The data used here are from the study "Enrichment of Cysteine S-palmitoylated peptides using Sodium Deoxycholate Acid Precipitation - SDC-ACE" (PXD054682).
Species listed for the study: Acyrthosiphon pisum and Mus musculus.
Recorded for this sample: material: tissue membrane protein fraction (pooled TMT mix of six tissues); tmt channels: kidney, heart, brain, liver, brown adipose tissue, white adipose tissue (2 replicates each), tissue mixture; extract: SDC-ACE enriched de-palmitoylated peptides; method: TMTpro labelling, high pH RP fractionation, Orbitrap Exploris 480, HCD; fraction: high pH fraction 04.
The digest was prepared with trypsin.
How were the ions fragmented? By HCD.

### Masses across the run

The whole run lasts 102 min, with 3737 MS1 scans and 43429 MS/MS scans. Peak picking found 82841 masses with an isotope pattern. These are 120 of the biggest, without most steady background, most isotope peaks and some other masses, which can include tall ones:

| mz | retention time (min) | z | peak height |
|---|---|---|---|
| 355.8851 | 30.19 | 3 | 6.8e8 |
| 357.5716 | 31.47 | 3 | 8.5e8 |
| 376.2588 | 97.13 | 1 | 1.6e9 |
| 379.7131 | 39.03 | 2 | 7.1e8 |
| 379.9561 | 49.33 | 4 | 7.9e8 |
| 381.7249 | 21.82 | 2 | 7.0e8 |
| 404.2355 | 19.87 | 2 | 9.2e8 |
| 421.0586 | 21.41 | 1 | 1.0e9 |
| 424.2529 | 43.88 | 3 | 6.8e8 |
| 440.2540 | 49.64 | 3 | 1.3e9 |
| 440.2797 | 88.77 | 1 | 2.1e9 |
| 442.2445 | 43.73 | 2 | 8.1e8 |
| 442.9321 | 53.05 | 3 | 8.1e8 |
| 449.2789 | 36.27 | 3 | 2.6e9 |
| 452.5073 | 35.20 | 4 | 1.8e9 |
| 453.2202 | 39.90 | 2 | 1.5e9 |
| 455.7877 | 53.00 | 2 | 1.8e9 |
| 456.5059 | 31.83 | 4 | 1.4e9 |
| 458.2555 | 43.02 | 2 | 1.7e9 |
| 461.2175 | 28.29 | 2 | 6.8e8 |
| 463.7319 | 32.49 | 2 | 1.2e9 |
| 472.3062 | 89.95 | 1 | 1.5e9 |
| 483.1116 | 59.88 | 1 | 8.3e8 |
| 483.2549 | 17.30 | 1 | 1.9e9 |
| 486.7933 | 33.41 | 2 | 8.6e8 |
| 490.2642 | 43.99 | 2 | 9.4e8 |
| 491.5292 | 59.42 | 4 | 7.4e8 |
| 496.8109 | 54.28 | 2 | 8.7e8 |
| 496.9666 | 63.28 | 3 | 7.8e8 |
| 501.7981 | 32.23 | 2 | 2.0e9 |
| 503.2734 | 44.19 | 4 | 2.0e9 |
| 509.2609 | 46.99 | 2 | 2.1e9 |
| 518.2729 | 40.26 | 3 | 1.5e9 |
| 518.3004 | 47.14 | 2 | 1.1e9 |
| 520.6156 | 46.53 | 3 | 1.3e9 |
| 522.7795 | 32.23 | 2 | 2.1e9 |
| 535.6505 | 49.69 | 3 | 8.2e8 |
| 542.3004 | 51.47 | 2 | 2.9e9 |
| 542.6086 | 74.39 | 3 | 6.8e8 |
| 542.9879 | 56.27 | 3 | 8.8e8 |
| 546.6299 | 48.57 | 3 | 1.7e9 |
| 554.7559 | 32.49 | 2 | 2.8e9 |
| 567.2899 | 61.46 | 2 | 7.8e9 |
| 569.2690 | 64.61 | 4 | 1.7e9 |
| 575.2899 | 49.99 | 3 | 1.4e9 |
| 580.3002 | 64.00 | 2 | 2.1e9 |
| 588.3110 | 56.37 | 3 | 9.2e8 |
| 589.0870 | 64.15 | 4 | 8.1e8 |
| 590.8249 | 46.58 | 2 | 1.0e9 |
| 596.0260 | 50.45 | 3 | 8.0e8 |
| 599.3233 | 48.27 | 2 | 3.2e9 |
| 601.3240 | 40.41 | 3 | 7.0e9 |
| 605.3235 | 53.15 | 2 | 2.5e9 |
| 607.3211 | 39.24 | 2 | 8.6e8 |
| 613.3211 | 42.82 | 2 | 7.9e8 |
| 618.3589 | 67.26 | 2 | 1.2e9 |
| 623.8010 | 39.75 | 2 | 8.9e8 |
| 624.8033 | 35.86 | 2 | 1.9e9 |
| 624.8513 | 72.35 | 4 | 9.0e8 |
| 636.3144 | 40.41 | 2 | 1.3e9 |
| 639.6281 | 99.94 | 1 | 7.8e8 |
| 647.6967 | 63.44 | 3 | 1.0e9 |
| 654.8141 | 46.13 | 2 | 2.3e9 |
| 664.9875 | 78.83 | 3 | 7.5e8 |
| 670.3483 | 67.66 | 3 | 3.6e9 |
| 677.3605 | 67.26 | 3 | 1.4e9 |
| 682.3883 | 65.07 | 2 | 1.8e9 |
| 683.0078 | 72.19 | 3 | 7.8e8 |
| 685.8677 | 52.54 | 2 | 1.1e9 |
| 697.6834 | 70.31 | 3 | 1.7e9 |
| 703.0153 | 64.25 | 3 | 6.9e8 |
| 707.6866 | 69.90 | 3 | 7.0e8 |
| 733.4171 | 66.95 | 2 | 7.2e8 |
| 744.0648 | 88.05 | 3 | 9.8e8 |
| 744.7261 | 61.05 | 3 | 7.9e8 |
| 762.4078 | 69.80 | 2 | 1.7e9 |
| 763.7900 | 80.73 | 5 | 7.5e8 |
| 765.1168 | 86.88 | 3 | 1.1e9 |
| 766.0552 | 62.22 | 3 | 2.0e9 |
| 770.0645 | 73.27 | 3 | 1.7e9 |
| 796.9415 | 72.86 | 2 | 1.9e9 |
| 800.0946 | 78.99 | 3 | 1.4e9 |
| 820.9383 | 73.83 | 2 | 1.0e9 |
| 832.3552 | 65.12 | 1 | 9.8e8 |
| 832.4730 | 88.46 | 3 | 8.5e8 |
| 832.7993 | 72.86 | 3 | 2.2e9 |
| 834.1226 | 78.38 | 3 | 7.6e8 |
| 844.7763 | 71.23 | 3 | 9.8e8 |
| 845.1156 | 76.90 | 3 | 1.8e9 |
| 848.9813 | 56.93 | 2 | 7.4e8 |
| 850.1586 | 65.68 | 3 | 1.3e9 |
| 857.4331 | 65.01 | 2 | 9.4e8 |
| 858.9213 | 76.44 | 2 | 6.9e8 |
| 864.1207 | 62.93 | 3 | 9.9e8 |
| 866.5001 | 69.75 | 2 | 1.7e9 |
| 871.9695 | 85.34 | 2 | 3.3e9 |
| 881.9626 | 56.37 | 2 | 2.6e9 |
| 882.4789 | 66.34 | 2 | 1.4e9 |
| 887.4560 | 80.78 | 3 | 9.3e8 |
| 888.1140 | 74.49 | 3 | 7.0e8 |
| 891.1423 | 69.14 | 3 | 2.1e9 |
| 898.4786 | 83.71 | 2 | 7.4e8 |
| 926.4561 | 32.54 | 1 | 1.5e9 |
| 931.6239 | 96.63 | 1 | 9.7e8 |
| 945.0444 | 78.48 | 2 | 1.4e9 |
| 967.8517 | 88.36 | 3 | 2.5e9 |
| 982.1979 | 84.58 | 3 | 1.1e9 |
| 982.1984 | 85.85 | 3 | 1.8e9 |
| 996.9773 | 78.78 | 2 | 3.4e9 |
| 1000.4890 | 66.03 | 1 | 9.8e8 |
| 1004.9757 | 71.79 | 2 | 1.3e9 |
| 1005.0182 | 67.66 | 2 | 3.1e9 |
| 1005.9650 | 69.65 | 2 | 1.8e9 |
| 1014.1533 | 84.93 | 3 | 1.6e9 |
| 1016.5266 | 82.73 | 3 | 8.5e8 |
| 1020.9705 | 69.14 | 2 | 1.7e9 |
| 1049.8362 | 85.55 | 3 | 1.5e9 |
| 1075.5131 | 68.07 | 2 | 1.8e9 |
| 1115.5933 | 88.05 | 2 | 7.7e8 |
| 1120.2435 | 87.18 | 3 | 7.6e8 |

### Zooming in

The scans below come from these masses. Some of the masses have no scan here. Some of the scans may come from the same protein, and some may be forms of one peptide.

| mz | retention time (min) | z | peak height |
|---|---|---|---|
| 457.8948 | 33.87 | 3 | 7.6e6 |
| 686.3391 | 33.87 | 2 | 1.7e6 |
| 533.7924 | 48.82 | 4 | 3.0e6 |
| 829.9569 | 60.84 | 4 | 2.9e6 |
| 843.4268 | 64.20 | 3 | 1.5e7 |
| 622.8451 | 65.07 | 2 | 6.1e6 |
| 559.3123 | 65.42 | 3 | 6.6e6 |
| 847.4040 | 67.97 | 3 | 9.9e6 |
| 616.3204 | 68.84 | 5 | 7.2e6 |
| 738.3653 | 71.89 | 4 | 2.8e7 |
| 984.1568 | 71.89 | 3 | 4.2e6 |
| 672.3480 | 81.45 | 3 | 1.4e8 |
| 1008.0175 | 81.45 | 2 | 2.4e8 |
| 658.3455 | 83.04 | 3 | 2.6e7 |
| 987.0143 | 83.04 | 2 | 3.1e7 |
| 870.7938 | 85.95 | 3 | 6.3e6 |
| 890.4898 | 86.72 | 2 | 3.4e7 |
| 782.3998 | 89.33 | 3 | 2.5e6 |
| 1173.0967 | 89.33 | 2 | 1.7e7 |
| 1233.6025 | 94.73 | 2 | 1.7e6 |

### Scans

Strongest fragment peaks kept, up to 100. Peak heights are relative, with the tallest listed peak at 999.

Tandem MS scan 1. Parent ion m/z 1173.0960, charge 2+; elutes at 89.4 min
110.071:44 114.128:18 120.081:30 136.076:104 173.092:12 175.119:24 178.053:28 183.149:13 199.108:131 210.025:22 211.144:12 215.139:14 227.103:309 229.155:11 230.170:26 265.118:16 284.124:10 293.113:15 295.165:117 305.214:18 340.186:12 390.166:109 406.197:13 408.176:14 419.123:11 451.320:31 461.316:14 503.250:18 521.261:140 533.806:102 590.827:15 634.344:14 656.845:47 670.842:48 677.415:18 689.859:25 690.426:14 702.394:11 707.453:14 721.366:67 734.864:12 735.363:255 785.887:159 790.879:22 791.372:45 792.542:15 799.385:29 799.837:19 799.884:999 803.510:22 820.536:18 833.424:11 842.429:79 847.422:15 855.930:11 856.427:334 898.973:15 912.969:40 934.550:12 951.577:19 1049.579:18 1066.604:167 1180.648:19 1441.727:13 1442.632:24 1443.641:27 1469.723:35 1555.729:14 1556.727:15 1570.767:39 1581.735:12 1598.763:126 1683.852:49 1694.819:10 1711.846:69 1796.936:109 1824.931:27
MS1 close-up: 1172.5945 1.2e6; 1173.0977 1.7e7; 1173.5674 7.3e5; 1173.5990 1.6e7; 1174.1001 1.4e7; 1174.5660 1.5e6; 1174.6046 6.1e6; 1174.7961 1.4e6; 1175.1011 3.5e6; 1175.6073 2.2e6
Plausible peptides:
- [TMTpro]-RVFIMDNC[Carbamidomethyl]EELIPEYL, probability 0.99
From: Heat shock protein HSP 90-alpha (Hsp90aa1, P07901)
Interpreted peaks: y2 295.165, y4 521.261, y5 634.344, b1 461.316, b3 707.453, b4 820.536, b5 951.577, b6 1066.604, b7 1180.648, b8²⁺ 670.842, b9 1469.723, b9²⁺ 735.363, b10 1598.763, b10²⁺ 799.884, b11 1711.846, b11²⁺ 856.427, b12 1824.931, b12²⁺ 912.969, y3-H2O 406.197, y4-H2O 503.250, b3-NH3 690.426, b4-NH3 803.510, b5-NH3 934.550, b6-NH3 1049.579, b10-NH3 1581.735, b10-H2O²⁺ 790.879, b10-NH3²⁺ 791.372, b11-NH3 1694.819, b11-H2O²⁺ 847.422, a4 792.542, a9 1441.727, a10 1570.767, a11 1683.852, a12 1796.936, int IP-CO 183.149, int PE-CO 199.108, int IP 211.144, int PE 227.103, int EY-CO 265.118, int EY 293.113, int IPE 340.186, int PEY 390.166, int C[Carbamidomethyl]EE 419.123, Imm-F 120.081, Imm-Y 136.076, tag ion 305.214

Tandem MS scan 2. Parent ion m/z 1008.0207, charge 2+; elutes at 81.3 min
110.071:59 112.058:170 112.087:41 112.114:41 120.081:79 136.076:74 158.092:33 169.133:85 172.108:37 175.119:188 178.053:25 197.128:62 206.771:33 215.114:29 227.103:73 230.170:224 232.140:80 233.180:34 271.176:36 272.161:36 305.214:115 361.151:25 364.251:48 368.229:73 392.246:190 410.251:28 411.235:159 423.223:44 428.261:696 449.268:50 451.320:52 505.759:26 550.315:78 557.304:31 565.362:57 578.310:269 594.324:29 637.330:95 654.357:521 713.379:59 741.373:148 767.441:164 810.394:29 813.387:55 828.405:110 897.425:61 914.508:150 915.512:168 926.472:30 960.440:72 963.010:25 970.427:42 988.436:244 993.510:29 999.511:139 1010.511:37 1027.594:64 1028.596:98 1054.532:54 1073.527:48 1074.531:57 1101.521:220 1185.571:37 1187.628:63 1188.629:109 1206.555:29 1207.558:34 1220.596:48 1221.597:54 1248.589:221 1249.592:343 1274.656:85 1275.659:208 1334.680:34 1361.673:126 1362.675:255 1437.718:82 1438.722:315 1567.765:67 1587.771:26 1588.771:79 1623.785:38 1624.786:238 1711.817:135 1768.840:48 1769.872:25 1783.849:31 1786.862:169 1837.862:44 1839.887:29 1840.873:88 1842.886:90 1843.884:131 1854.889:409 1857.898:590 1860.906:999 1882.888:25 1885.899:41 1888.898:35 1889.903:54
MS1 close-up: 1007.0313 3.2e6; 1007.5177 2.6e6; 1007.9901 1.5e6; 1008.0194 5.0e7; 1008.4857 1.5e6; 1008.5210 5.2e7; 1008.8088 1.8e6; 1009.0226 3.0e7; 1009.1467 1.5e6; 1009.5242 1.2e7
Plausible peptides:
- [TMTpro]-SGEYSC[Carbamidomethyl]IFLPEPVGR, probability 0.99
From: Basigin (Bsg, P18572)
Interpreted peaks: y1 175.119, y2 232.140, y4 428.261, y5 557.304, y6 654.357, y7 767.441, y8 914.508, y9 1027.594, y10 1187.628, y11 1274.656, y12 1437.718, y14 1623.785, b1 392.246, b2 449.268, b3 578.310, b4 741.373, b5 828.405, b6 988.436, b7 1101.521, b8 1248.589, b9 1361.673, b11 1587.771, y1-NH3 158.092, y2-NH3 215.114, y4-H2O 410.251, y4-NH3 411.235, y6-NH3 637.330, b5-H2O 810.394, b6-H2O 970.427, a1 364.251, a3 550.315, a4 713.379, a6 960.440, a7 1073.527, a8 1220.596, precursor-NH3²⁺ 999.511, int SC[Carbamidomethyl]I 361.151, int PEPV 423.223, Imm-R-NH3 112.087, Imm-F 120.081, Imm-Y 136.076, tag ion 305.214, y8+i 915.512, a7+i 1074.531, a8+i 1221.597

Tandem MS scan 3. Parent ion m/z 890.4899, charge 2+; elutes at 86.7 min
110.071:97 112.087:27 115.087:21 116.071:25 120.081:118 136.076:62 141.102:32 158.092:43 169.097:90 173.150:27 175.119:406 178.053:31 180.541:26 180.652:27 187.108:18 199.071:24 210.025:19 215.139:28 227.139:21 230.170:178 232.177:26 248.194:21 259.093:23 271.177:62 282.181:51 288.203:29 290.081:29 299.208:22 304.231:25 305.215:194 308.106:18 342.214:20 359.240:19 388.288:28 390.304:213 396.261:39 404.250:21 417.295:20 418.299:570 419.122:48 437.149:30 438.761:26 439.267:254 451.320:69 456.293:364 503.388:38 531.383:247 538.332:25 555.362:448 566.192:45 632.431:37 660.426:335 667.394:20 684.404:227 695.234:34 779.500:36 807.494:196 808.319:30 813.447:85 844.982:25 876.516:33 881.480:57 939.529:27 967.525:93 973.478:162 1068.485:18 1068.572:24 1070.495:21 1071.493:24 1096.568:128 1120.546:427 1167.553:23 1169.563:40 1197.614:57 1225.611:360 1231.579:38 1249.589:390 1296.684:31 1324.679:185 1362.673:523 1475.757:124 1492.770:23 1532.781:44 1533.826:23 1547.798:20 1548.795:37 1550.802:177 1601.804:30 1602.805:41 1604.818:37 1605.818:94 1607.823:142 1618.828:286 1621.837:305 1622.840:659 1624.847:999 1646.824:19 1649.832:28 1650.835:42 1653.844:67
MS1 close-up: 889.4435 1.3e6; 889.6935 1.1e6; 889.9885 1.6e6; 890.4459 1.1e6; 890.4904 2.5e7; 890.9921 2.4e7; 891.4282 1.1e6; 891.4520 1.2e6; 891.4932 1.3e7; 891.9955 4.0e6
Plausible peptides:
- [TMTpro]-LIEFC[Carbamidomethyl]EEVPALR, probability 0.99
From: Interferon-activable protein 211 (Ifi211, P0DOV1)
Interpreted peaks: y1 175.119, y2 288.203, y3 359.240, y4 456.293, y5 555.362, y6 684.404, y7 813.447, y8 973.478, y9 1120.546, y10 1249.589, y11 1362.673, b1 418.299, b2 531.383, b3 660.426, b4 807.494, b5 967.525, b6 1096.568, b7 1225.611, b8 1324.679, b10 1492.770, y1-NH3 158.092, y2-NH3 271.177, y3-NH3 342.214, y4-NH3 439.267, y5-NH3 538.332, y10-H2O 1231.579, a1 390.304, a2 503.388, a3 632.431, a4 779.500, a5 939.529, a6 1068.572, a7 1197.614, a8 1296.684, precursor-H2O²⁺ 881.480, int PA-CO 141.102, int PA 169.097, int EE 259.093, int PAL 282.181, int C[Carbamidomethyl]E 290.081, int FC[Carbamidomethyl] 308.106, int C[Carbamidomethyl]EE 419.122, int EFC[Carbamidomethyl] 437.149, int EFC[Carbamidomethyl]E 566.192, Imm-R-NH3 112.087, Imm-F 120.081, tag ion 305.215

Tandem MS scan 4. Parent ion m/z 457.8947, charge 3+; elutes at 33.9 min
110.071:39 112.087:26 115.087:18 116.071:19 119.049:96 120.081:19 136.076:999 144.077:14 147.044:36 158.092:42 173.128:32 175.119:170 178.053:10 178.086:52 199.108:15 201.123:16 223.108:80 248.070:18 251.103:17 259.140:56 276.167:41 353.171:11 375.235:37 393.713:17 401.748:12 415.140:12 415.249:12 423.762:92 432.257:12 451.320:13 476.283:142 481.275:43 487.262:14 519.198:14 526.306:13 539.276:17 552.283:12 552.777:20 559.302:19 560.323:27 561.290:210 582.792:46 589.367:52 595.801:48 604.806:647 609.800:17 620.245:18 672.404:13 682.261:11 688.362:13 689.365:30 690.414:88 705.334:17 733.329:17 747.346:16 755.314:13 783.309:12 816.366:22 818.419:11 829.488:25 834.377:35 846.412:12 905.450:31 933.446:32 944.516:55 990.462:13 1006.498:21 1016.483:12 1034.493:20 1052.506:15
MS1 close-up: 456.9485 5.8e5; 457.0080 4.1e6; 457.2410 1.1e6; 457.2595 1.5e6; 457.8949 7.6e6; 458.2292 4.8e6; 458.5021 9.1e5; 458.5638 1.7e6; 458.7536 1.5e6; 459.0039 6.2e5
Plausible peptides:
- YSC[Carbamidomethyl]DRTITVTR, probability 0.99
From: Plectin (Plec, Q9QXS1)
Interpreted peaks: y1 175.119, y2 276.167, y3 375.235, y4 476.283, y5 589.367, y6 690.414, y7²⁺ 423.762, y8²⁺ 481.275, y9²⁺ 561.290, y10²⁺ 604.806, b2 251.103, b5 682.261, b6 783.309, y1-NH3 158.092, y2-NH3 259.140, y6-H2O 672.404, y7-NH3 829.488, y7-NH3²⁺ 415.249, y8-NH3 944.516, y9-H2O²⁺ 552.283, y9-NH3²⁺ 552.777, y10-H2O²⁺ 595.801, a2 223.108, a6 755.314, int TV-CO 173.128, int TV 201.123, int SC[Carbamidomethyl] 248.070, int SC[Carbamidomethyl]DR 519.198, Imm-R-NH3 112.087, Imm-Y 136.076

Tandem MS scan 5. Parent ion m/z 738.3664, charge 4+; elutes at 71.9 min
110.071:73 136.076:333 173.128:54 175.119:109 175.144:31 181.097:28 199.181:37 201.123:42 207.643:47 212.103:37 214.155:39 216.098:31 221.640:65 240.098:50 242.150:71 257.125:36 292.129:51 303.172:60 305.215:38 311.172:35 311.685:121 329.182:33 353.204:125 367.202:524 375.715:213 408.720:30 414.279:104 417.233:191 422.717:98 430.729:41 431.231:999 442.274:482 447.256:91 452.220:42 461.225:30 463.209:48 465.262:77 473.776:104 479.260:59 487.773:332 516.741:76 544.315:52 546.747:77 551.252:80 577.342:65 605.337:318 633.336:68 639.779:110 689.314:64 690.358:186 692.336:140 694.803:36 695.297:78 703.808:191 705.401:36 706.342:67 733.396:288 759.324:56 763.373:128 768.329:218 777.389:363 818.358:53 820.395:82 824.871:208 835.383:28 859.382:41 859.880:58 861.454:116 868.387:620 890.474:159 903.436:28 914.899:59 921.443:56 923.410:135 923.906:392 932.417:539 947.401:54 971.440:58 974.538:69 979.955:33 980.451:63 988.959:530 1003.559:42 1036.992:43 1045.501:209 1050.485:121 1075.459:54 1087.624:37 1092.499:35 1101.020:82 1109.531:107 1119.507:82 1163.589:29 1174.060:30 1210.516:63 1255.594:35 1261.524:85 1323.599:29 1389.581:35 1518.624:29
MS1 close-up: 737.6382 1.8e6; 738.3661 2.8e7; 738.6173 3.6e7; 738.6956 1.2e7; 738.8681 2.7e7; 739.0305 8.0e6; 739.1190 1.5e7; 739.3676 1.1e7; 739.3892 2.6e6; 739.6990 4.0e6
Plausible peptides:
- [TMTpro]-HYQQLLQSLEQGEQEESRC[Carbamidomethyl]QR, probability 0.99
From: Plectin (Plec, Q9QXS1)
Interpreted peaks: y1 175.119, y3 463.209, y5 706.342, y6 835.383, y8²⁺ 546.747, y10²⁺ 639.779, y11²⁺ 703.808, y12²⁺ 768.329, y13²⁺ 824.871, y14²⁺ 868.387, y15²⁺ 932.417, y16²⁺ 988.959, y17²⁺ 1045.501, y18²⁺ 1109.531, b1 442.274, b1²⁺ 221.640, b2 605.337, b3 733.396, b3²⁺ 367.202, b4 861.454, b4²⁺ 431.231, b5 974.538, b5²⁺ 487.773, b6 1087.624, b6²⁺ 544.315, y5-NH3 689.314, y6-NH3 818.358, y7-NH3 947.401, y8-NH3 1075.459, y10-NH3 1261.524, y11-NH3 1389.581, y11-H2O²⁺ 694.803, y11-NH3²⁺ 695.297, y12-NH3 1518.624, y12-H2O²⁺ 759.324, y14-H2O²⁺ 859.382, y14-NH3²⁺ 859.880, y15-H2O²⁺ 923.410, y15-NH3²⁺ 923.906, y16-H2O²⁺ 979.955, y16-NH3²⁺ 980.451, y17-NH3²⁺ 1036.992, y18-NH3²⁺ 1101.020, b4-NH3²⁺ 422.717, b5-NH3²⁺ 479.260, a1 414.279, a2 577.342, a3 705.401, int SL-CO 173.128, int SL 201.123, int QL-CO 214.155, int QS 216.098, int QL 242.150, int QQ 257.125, int YQ 292.129, int LQS-H2O 311.172, int LQS 329.182, Imm-H 110.071, Imm-Y 136.076, tag ion 305.215

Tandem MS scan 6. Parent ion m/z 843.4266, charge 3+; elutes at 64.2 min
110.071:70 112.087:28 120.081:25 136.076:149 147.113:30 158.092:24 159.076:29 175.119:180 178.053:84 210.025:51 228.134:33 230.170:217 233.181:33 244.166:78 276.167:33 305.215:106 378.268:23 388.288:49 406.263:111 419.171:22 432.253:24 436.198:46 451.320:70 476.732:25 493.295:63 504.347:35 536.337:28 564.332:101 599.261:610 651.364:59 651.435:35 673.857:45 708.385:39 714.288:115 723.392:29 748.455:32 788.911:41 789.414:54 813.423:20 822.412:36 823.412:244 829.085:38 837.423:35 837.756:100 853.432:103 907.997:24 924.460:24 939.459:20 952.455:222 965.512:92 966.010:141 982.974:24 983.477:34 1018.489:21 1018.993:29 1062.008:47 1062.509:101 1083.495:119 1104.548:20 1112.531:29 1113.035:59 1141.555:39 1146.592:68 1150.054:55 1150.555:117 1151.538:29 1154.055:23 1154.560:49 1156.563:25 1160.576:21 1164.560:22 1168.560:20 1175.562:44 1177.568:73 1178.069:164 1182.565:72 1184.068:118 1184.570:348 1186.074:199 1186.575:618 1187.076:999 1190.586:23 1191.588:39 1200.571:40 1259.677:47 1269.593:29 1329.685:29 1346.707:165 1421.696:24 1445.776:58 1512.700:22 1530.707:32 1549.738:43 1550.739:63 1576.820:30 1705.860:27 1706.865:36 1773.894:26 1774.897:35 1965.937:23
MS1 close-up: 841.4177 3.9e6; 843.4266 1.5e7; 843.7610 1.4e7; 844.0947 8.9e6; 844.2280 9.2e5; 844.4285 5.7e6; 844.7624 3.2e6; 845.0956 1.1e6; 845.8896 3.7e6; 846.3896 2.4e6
Plausible peptides:
- [TMTpro]-TSASGDEMVSLK[TMTpro]DYC[Carbamidomethyl]TR, probability 0.99
From: Heat shock protein HSP 90-alpha (Hsp90aa1, P07901)
Interpreted peaks: y1 175.119, y2 276.167, y3 436.198, y4 599.261, y5 714.288, y6 1146.592, y7 1259.677, y8 1346.707, y8²⁺ 673.857, y9 1445.776, y9²⁺ 723.392, y10 1576.820, y10²⁺ 788.911, y11 1705.860, y11²⁺ 853.432, y13²⁺ 939.459, y14²⁺ 982.974, y15²⁺ 1018.489, y16²⁺ 1062.008, b1 406.263, b2 493.295, b3 564.332, b4 651.364, b5 708.385, b6 823.412, b7 952.455, b8 1083.495, b9 1182.565, b10 1269.593, b12²⁺ 907.997, b13²⁺ 965.512, y1-NH3 158.092, y3-NH3 419.171, y8-NH3 1329.685, b9-H2O 1164.560, a1 378.268, a3 536.337, a7 924.460, precursor-H2O³⁺ 837.423, precursor-NH3³⁺ 837.756, int SA 159.076, int SLK[TMTpro]D 748.455, Imm-R-NH3 112.087, Imm-Y 136.076, tag ion 305.215, y10²⁺+i 789.414, b13²⁺+i 966.010, y14²⁺+i 983.477, y15²⁺+i 1018.993, y16²⁺+i 1062.509, y11+i 1706.865

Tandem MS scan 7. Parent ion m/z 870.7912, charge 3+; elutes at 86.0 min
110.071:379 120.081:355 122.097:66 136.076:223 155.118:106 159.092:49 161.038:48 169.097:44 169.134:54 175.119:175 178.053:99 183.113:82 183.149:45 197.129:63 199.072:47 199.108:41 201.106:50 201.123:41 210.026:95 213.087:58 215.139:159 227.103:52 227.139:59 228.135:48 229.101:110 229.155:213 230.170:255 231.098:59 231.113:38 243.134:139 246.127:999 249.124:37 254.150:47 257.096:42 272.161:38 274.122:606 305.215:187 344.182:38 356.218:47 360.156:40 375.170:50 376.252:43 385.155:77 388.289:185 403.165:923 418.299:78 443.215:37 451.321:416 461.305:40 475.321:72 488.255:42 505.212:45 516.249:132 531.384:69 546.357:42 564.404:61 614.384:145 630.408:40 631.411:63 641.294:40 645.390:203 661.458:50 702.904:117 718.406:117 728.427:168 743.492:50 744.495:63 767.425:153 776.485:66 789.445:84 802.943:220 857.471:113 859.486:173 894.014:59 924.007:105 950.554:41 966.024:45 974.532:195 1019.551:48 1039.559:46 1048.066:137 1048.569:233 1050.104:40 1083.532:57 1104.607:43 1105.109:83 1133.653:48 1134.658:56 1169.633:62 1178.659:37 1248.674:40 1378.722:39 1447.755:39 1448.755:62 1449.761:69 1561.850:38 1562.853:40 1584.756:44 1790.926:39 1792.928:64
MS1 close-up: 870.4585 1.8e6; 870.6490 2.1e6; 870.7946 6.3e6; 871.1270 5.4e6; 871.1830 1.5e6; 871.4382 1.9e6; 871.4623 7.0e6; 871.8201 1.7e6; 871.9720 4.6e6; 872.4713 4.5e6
Plausible peptides:
- C[Carbamidomethyl]LELFTELAEDK[TMTpro]ENYK[TMTpro], probability 0.99
From: Heat shock protein HSP 90-alpha (Hsp90aa1, P07901)
Interpreted peaks: y1 451.321, y2 614.384, y3 728.427, y4 857.471, y5²⁺ 645.390, y6²⁺ 702.904, y7²⁺ 767.425, y8²⁺ 802.943, y9²⁺ 859.486, y10²⁺ 924.007, y11²⁺ 974.532, y12²⁺ 1048.066, y13²⁺ 1104.607, b2 274.122, b3 403.165, b4 516.249, y11-NH3²⁺ 966.024, y12-NH3²⁺ 1039.559, b3-H2O 385.155, a2 246.127, a3 375.170, a4 488.255, int TE-H2O 213.087, int LE-CO 215.139, int TE 231.098, int FT-H2O 231.113, int LE 243.134, int FT 249.124, int TEL 344.182, int LEL 356.218, int ELAE 443.215, Imm-F 120.081, Imm-Y 136.076, tag ion 305.215, y12²⁺+i 1048.569, y13²⁺+i 1105.109

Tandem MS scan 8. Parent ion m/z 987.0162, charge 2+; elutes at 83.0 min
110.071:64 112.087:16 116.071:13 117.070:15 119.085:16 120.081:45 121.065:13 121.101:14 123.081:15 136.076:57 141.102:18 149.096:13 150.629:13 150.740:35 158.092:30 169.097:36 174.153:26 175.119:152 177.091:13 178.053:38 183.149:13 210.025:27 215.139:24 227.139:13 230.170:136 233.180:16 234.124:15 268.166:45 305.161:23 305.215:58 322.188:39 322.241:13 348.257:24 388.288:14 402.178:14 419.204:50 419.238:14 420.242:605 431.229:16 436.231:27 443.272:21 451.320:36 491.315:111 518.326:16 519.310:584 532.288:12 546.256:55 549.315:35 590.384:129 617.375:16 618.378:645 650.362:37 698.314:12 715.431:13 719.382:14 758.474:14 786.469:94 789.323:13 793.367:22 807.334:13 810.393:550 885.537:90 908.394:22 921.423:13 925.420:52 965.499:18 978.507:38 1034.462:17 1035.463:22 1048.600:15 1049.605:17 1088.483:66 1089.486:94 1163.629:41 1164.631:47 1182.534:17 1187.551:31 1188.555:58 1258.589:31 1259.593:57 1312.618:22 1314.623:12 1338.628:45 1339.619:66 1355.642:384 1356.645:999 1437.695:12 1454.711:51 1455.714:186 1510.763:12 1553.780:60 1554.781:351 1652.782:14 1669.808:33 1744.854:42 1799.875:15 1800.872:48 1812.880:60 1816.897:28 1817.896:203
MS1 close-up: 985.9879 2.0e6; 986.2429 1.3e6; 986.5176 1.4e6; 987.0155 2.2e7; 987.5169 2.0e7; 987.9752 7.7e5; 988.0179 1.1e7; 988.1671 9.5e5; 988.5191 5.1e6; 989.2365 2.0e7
Plausible peptides:
- [TMTpro]-DVVPAVYDC[Carbamidomethyl]TLNFR, probability 0.90
From: 1-acyl-sn-glycerol-3-phosphate acyltransferase delta (Agpat4, Q8K4X7)
Interpreted peaks: y1 175.119, y2 322.188, y3 436.231, y4 549.315, y5 650.362, y6 810.393, y7 925.420, y8 1088.483, y9 1187.551, y10 1258.589, y11 1355.642, y12 1454.711, y13 1553.780, b1 420.242, b2 519.310, b3 618.378, b4 715.431, b5 786.469, b6 885.537, b7 1048.600, b8 1163.629, y1-NH3 158.092, y2-NH3 305.161, y3-NH3 419.204, y4-NH3 532.288, y6-NH3 793.367, y7-NH3 908.394, y12-NH3 1437.695, a2 491.315, a3 590.384, a5 758.474, int PA-CO 141.102, int PA 169.097, int TL 215.139, int VPA 268.166, int PAVY 431.229, int PAVYD 546.256, Imm-R-NH3 112.087, Imm-F 120.081, Imm-Y 136.076, tag ion 305.215, b7+i 1049.605, b8+i 1164.631

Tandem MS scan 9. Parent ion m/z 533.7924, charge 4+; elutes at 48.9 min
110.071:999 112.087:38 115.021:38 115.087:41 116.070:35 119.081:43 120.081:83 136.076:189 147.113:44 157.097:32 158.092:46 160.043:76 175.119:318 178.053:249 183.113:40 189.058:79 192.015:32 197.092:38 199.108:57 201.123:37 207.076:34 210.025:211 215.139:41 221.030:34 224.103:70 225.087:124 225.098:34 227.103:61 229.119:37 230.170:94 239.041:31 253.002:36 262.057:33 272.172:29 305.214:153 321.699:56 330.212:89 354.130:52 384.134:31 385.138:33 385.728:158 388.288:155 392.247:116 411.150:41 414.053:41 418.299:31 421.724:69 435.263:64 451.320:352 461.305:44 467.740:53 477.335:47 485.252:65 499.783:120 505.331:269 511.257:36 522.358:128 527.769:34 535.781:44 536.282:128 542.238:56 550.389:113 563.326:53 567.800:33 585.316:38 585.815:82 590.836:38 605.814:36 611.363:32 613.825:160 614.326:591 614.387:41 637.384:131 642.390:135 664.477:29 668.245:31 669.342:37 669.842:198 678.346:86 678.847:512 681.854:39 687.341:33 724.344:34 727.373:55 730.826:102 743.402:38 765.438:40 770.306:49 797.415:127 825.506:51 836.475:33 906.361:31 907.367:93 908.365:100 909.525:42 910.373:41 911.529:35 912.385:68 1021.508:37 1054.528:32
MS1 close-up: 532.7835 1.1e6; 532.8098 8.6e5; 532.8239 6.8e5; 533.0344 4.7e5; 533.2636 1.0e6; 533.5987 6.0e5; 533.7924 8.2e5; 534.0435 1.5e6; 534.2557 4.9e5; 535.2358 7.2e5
Plausible peptides:
- [TMTpro]-SLHQVEISHC[Carbamidomethyl]DAK[TMTpro], probability 0.99
From: Nischarin (Nisch, Q80TM9)
Interpreted peaks: y1 451.320, y2 522.358, y3 637.384, y4 797.415, y5²⁺ 467.740, y6 1021.508, y6²⁺ 511.257, y7²⁺ 567.800, y9²⁺ 681.854, b1 392.247, b2 505.331, b3 642.390, b3²⁺ 321.699, b4²⁺ 385.728, b5²⁺ 435.263, b6²⁺ 499.783, b8-H2O²⁺ 590.836, a2 477.335, Imm-H 110.071, tag ion 305.214

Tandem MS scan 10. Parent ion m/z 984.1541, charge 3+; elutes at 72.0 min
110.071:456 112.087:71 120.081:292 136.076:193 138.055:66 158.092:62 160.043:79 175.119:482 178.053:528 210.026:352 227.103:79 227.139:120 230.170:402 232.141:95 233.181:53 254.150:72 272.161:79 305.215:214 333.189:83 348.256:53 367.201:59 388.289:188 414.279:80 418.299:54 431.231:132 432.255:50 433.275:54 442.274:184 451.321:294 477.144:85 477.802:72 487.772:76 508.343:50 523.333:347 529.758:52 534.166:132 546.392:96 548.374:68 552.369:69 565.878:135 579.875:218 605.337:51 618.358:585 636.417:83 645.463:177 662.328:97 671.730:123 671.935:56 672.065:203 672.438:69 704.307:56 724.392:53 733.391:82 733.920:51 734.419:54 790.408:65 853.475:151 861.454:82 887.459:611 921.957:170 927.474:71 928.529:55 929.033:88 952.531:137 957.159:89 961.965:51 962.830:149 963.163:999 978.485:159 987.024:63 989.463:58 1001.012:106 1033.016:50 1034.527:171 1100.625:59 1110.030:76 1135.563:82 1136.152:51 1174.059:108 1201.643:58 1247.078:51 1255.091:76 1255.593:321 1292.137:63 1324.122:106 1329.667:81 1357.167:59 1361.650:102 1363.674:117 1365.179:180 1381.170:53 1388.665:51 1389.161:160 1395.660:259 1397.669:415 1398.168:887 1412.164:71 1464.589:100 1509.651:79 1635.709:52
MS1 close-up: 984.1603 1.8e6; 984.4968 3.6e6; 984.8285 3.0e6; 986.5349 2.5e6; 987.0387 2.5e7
The same neutral mass as scan 5, in a different charge state and at about the same time. The peaks in common include that scan's b1, b2, b3, b3²⁺, b4, b4²⁺, b5²⁺ and y1.
Plausible peptides:
- [TMTpro]-HYQQLLQSLEQGEQEESRC[Carbamidomethyl]QR, probability 0.90
From: Plectin (Plec, Q9QXS1)
Interpreted peaks: y1 175.119, y20²⁺ 1255.091, b1 442.274, b2 605.337, b3 733.391, b3²⁺ 367.201, b4 861.454, b4²⁺ 431.231, b5²⁺ 487.772, b20²⁺ 1388.665, y1-NH3 158.092, a1 414.279, precursor-NH3³⁺ 978.485, Imm-H 110.071, Imm-R-NH3 112.087, Imm-Y 136.076, tag ion 305.215, b20²⁺+i 1389.161

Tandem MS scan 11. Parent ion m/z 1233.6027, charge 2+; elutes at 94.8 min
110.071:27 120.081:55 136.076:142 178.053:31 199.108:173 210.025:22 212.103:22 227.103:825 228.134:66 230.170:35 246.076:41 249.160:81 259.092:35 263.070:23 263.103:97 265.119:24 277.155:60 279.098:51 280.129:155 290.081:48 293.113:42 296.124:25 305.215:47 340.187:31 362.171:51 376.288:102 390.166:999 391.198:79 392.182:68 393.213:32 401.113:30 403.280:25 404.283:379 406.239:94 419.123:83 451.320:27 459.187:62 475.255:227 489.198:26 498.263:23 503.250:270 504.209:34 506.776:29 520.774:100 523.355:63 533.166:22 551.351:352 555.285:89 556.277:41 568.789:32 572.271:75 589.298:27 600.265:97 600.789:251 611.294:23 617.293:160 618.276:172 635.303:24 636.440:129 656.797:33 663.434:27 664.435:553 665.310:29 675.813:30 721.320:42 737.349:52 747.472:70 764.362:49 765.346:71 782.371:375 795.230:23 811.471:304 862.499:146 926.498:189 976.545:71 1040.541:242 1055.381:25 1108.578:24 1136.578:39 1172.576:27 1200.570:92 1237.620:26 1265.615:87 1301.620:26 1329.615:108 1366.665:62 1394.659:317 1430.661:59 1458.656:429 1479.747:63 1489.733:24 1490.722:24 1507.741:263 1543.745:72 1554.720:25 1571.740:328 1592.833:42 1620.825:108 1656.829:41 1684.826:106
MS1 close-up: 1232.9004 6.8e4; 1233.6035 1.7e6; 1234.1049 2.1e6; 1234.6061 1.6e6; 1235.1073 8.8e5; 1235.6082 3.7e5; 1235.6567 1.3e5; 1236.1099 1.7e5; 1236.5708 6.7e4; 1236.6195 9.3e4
Plausible peptides:
- [TMTpro]-VFIM[Oxidation]DNC[Carbamidomethyl]EELIPEYLNF, probability 0.99
From: Heat shock protein HSP 90-alpha (Hsp90aa1, P07901)
Interpreted peaks: y2 280.129, y3 393.213, y4 556.277, y6 782.371, b1 404.283, b2 551.351, b3 664.435, b4 811.471, b5 926.498, b6 1040.541, b7 1200.570, b8 1329.615, b9 1458.656, b10 1571.740, b11 1684.826, y2-NH3 263.103, y6-H2O 764.362, y6-NH3 765.346, b4-CH4SO 747.472, b5-CH4SO 862.499, b6-CH4SO 976.545, b7-CH4SO 1136.578, b8-CH4SO 1265.615, b9-CH4SO 1394.659, b10-CH4SO 1507.741, b10-NH3 1554.720, b11-CH4SO 1620.825, a1 376.288, a2 523.355, a3 636.440, a7 1172.576, a8 1301.620, a9 1430.661, a10 1543.745, a11 1656.829, int IPE 340.187, int PEY 390.166, int YLN 391.198, int C[Carbamidomethyl]EE-H2O 401.113, int C[Carbamidomethyl]EE 419.123, int IPEY 503.250, int NC[Carbamidomethyl]EE 533.166, int PEYLN 617.293, Imm-F 120.081, Imm-Y 136.076, tag ion 305.215

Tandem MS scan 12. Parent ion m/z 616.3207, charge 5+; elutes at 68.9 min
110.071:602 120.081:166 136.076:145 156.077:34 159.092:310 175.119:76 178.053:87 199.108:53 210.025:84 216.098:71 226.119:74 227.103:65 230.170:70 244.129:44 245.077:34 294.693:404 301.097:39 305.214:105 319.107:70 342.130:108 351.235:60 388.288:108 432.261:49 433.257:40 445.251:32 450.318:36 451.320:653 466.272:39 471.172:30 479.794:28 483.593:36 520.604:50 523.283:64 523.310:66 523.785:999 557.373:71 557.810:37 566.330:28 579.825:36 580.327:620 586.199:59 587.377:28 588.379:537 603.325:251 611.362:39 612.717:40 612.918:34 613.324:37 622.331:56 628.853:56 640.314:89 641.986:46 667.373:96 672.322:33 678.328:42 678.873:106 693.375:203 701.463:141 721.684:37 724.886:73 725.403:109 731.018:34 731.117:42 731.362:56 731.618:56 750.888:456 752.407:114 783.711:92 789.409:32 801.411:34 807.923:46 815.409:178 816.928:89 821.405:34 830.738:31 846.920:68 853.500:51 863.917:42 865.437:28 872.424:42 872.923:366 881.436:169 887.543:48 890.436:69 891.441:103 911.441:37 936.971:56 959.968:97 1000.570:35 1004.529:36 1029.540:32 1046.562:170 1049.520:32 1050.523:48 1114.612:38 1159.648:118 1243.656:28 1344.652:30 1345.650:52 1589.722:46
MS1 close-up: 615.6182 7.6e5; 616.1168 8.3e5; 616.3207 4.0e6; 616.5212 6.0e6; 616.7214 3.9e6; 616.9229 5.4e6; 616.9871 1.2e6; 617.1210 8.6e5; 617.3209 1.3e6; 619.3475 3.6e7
Plausible peptides:
- RIPMEDIPEDEDK[TMTpro]C[Carbamidomethyl]SAWLHK[TMTpro], probability 0.85
From: 1-acyl-sn-glycerol-3-phosphate acyltransferase delta (Agpat4, Q8K4X7)
Interpreted peaks: y1 451.320, y2 588.379, y2²⁺ 294.693, y3 701.463, y3²⁺ 351.235, y4 887.543, y5²⁺ 479.794, y6²⁺ 523.310, y7²⁺ 603.325, b13²⁺ 936.971, b14³⁺ 678.328, b16³⁺ 731.018, b18³⁺ 830.738, b3-H2O²⁺ 175.119, precursor-H2O⁵⁺ 612.717, precursor-NH3⁵⁺ 612.918, int C[Carbamidomethyl]SA-H2O 301.097, int C[Carbamidomethyl]SA 319.107, int PED 342.130, int PEDE 471.172, int PEDED 586.199, Imm-H 110.071, Imm-W 159.092, tag ion 305.214

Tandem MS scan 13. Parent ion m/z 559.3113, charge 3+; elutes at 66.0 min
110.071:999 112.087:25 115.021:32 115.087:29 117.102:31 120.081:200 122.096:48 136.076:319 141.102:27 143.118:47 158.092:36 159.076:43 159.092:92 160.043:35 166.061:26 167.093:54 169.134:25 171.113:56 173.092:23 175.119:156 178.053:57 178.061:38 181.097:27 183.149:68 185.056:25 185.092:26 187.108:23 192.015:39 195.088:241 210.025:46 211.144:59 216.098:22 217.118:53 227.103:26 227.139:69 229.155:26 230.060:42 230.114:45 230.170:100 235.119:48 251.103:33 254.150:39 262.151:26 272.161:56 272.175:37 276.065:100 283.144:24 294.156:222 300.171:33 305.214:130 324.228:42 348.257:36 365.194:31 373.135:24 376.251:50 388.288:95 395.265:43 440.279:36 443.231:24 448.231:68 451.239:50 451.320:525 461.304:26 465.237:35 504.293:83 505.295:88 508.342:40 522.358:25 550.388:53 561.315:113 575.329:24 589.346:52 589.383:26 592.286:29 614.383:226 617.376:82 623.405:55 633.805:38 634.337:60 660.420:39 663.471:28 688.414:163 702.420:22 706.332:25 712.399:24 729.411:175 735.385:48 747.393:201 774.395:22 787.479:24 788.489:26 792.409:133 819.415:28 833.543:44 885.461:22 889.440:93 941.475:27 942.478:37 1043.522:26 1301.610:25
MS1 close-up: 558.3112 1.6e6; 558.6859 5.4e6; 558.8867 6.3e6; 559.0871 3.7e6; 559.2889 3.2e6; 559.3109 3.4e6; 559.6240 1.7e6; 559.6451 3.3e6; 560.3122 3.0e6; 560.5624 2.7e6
Plausible peptides:
- GHVPLIAVC[Carbamidomethyl]DYK[TMTpro], probability 0.99
From: Plectin (Plec, Q9QXS1)
Interpreted peaks: y1 451.320, y2 614.383, y3 729.411, y4 889.440, b2 195.088, b3 294.156, b5 504.293, b6 617.376, b7 688.414, b8 787.479, a2 167.093, a6 589.383, a7 660.420, int AV-CO 143.118, int AV 171.113, int PL-CO 183.149, int PL 211.144, int C[Carbamidomethyl]D 276.065, int PLI 324.228, int PLIA 395.265, Imm-H 110.071, Imm-Y 136.076, tag ion 305.214

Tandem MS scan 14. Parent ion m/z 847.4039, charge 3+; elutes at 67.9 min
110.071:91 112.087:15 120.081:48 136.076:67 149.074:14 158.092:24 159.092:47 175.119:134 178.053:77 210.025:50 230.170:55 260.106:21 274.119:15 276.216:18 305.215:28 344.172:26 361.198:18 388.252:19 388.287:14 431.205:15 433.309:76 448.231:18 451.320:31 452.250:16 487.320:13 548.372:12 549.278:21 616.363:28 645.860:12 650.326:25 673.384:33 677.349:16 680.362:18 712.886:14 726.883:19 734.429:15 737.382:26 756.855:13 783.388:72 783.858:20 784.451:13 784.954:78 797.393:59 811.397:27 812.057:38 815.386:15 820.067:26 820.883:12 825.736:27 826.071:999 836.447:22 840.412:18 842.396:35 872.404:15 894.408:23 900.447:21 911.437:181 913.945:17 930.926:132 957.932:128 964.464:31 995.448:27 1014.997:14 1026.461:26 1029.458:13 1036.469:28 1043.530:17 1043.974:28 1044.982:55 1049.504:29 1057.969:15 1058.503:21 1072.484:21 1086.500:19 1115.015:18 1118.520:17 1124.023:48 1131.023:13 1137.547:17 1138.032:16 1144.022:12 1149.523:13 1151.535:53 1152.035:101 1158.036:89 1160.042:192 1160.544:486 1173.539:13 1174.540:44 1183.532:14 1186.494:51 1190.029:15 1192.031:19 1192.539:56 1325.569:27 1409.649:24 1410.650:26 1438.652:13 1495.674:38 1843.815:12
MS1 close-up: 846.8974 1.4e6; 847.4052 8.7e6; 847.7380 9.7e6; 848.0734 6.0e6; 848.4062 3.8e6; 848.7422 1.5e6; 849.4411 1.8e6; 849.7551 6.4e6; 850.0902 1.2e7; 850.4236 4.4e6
Plausible peptides:
- [TMTpro]-M[Oxidation]VEGYQGLRC[Carbamidomethyl]DNFTTSWR, probability 0.99
From: Plectin (Plec, Q9QXS1)
Interpreted peaks: y1 175.119, y2 361.198, y3 448.231, y4 549.278, y5 650.326, y6 797.393, y7 911.437, y8 1026.461, y9 1186.494, y12²⁺ 756.855, y13²⁺ 820.883, y15²⁺ 930.926, y16²⁺ 995.448, y17²⁺ 1044.982, b1 452.250, b3 680.362, b4 737.382, b5 900.447, b11²⁺ 815.386, b12²⁺ 872.404, y1-NH3 158.092, y2-NH3 344.172, y3-NH3 431.205, y7-NH3 894.408, y10-NH3 1325.569, y11-NH3 1438.652, y12-NH3 1495.674, y15-NH3 1843.815, y17-NH3²⁺ 1036.469, b2-CH4SO 487.320, b3-CH4SO 616.363, b4-CH4SO 673.384, b5-CH4SO 836.447, b17-H2O²⁺ 1174.540, precursor-CH4SO³⁺ 826.071, Imm-R-NH3 112.087, Imm-F 120.081, Imm-Y 136.076, Imm-W 159.092, tag ion 305.215

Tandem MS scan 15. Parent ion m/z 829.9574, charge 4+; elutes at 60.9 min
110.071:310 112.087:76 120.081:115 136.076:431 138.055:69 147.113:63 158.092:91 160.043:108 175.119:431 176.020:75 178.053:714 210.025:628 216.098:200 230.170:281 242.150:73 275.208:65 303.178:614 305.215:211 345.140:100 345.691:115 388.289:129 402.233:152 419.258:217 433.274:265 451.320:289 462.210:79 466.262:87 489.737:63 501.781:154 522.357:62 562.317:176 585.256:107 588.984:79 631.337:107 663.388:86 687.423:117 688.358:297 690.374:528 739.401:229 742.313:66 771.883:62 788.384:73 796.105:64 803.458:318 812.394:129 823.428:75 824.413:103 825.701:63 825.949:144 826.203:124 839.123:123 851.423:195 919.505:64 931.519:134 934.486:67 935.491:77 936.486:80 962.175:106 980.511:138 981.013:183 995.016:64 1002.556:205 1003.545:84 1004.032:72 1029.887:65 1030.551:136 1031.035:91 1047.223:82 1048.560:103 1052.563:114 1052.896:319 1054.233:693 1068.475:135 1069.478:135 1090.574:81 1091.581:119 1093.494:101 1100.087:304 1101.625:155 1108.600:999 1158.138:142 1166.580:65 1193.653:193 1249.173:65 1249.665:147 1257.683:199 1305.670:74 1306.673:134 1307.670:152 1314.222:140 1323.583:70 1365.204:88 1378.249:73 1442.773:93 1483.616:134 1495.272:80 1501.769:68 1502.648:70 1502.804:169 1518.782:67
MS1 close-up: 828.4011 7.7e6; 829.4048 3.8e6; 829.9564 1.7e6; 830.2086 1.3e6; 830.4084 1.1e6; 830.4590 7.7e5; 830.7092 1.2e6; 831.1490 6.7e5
Plausible peptides:
- [TMTpro]-QEQIQAVPIANC[Carbamidomethyl]QAAREQLRQEK[TMTpro], probability 0.90
From: Plectin (Plec, Q9QXS1)
Interpreted peaks: y1 451.320, y16²⁺ 1108.600, y16³⁺ 739.401, y17²⁺ 1158.138, y18²⁺ 1193.653, y18³⁺ 796.105, y19²⁺ 1257.683, y20²⁺ 1314.222, y21²⁺ 1378.249, y22²⁺ 1442.773, b1 433.274, b2 562.317, b3 690.374, b4 803.458, b5 931.519, b6 1002.556, b7 1101.625, y14-NH3²⁺ 995.016, y16-NH3²⁺ 1100.087, y19-NH3²⁺ 1249.173, precursor-NH3⁴⁺ 825.701, Imm-R-NH3 112.087, tag ion 305.215, precursor-NH3⁴⁺+i 825.949, precursor-NH3⁴⁺+2i 826.203, y19-NH3²⁺+i 1249.665

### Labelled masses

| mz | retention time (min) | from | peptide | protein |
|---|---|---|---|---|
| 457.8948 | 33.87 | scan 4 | YSC[Carbamidomethyl]DRTITVTR | Plec |
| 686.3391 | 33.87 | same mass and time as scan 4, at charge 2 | YSC[Carbamidomethyl]DRTITVTR | Plec |
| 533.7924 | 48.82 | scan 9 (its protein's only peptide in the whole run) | [TMTpro]-SLHQVEISHC[Carbamidomethyl]DAK[TMTpro] | Nisch (rests on one peptide) |
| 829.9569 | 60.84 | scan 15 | [TMTpro]-QEQIQAVPIANC[Carbamidomethyl]QAAREQLRQEK[TMTpro] | Plec |
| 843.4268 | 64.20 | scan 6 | [TMTpro]-TSASGDEMVSLK[TMTpro]DYC[Carbamidomethyl]TR | Hsp90aa1 |
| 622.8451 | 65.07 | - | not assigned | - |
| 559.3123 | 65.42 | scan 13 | GHVPLIAVC[Carbamidomethyl]DYK[TMTpro] | Plec |
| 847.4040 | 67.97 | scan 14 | [TMTpro]-M[Oxidation]VEGYQGLRC[Carbamidomethyl]DNFTTSWR | Plec |
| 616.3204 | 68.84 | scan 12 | RIPMEDIPEDEDK[TMTpro]C[Carbamidomethyl]SAWLHK[TMTpro] | Agpat4 |
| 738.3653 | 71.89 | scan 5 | [TMTpro]-HYQQLLQSLEQGEQEESRC[Carbamidomethyl]QR | Plec |
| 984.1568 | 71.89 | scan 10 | [TMTpro]-HYQQLLQSLEQGEQEESRC[Carbamidomethyl]QR | Plec |
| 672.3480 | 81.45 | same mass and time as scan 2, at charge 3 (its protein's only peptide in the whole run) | [TMTpro]-SGEYSC[Carbamidomethyl]IFLPEPVGR | Bsg (rests on one peptide) |
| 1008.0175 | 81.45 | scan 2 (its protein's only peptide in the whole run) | [TMTpro]-SGEYSC[Carbamidomethyl]IFLPEPVGR | Bsg (rests on one peptide) |
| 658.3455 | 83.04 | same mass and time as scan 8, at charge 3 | [TMTpro]-DVVPAVYDC[Carbamidomethyl]TLNFR | Agpat4 |
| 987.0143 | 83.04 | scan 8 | [TMTpro]-DVVPAVYDC[Carbamidomethyl]TLNFR | Agpat4 |
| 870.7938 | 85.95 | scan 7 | C[Carbamidomethyl]LELFTELAEDK[TMTpro]ENYK[TMTpro] | Hsp90aa1 |
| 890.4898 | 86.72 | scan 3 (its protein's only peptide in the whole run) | [TMTpro]-LIEFC[Carbamidomethyl]EEVPALR | Ifi211 (rests on one peptide) |
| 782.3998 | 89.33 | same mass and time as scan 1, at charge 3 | [TMTpro]-RVFIMDNC[Carbamidomethyl]EELIPEYL | Hsp90aa1 |
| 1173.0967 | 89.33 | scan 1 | [TMTpro]-RVFIMDNC[Carbamidomethyl]EELIPEYL | Hsp90aa1 |
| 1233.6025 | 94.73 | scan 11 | [TMTpro]-VFIM[Oxidation]DNC[Carbamidomethyl]EELIPEYLNF | Hsp90aa1 |

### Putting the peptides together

- Scans 1, 6, 7 and 11: 4 peptides of Heat shock protein HSP 90-alpha (Hsp90aa1, P07901). These scans cover residues 368-385, 421-436 and 468-484 of its 733 residues.
- Scans 4, 5, 10, 13, 14 and 15: 5 peptides of Plectin (Plec, Q9QXS1). These scans cover residues 319-336, 894-904, 950-961, 1109-1129 and 1375-1397 of its 4691 residues.
- Scans 8 and 12: 2 peptides of 1-acyl-sn-glycerol-3-phosphate acyltransferase delta (Agpat4, Q8K4X7). These scans cover residues 220-233 and 257-276 of its 378 residues.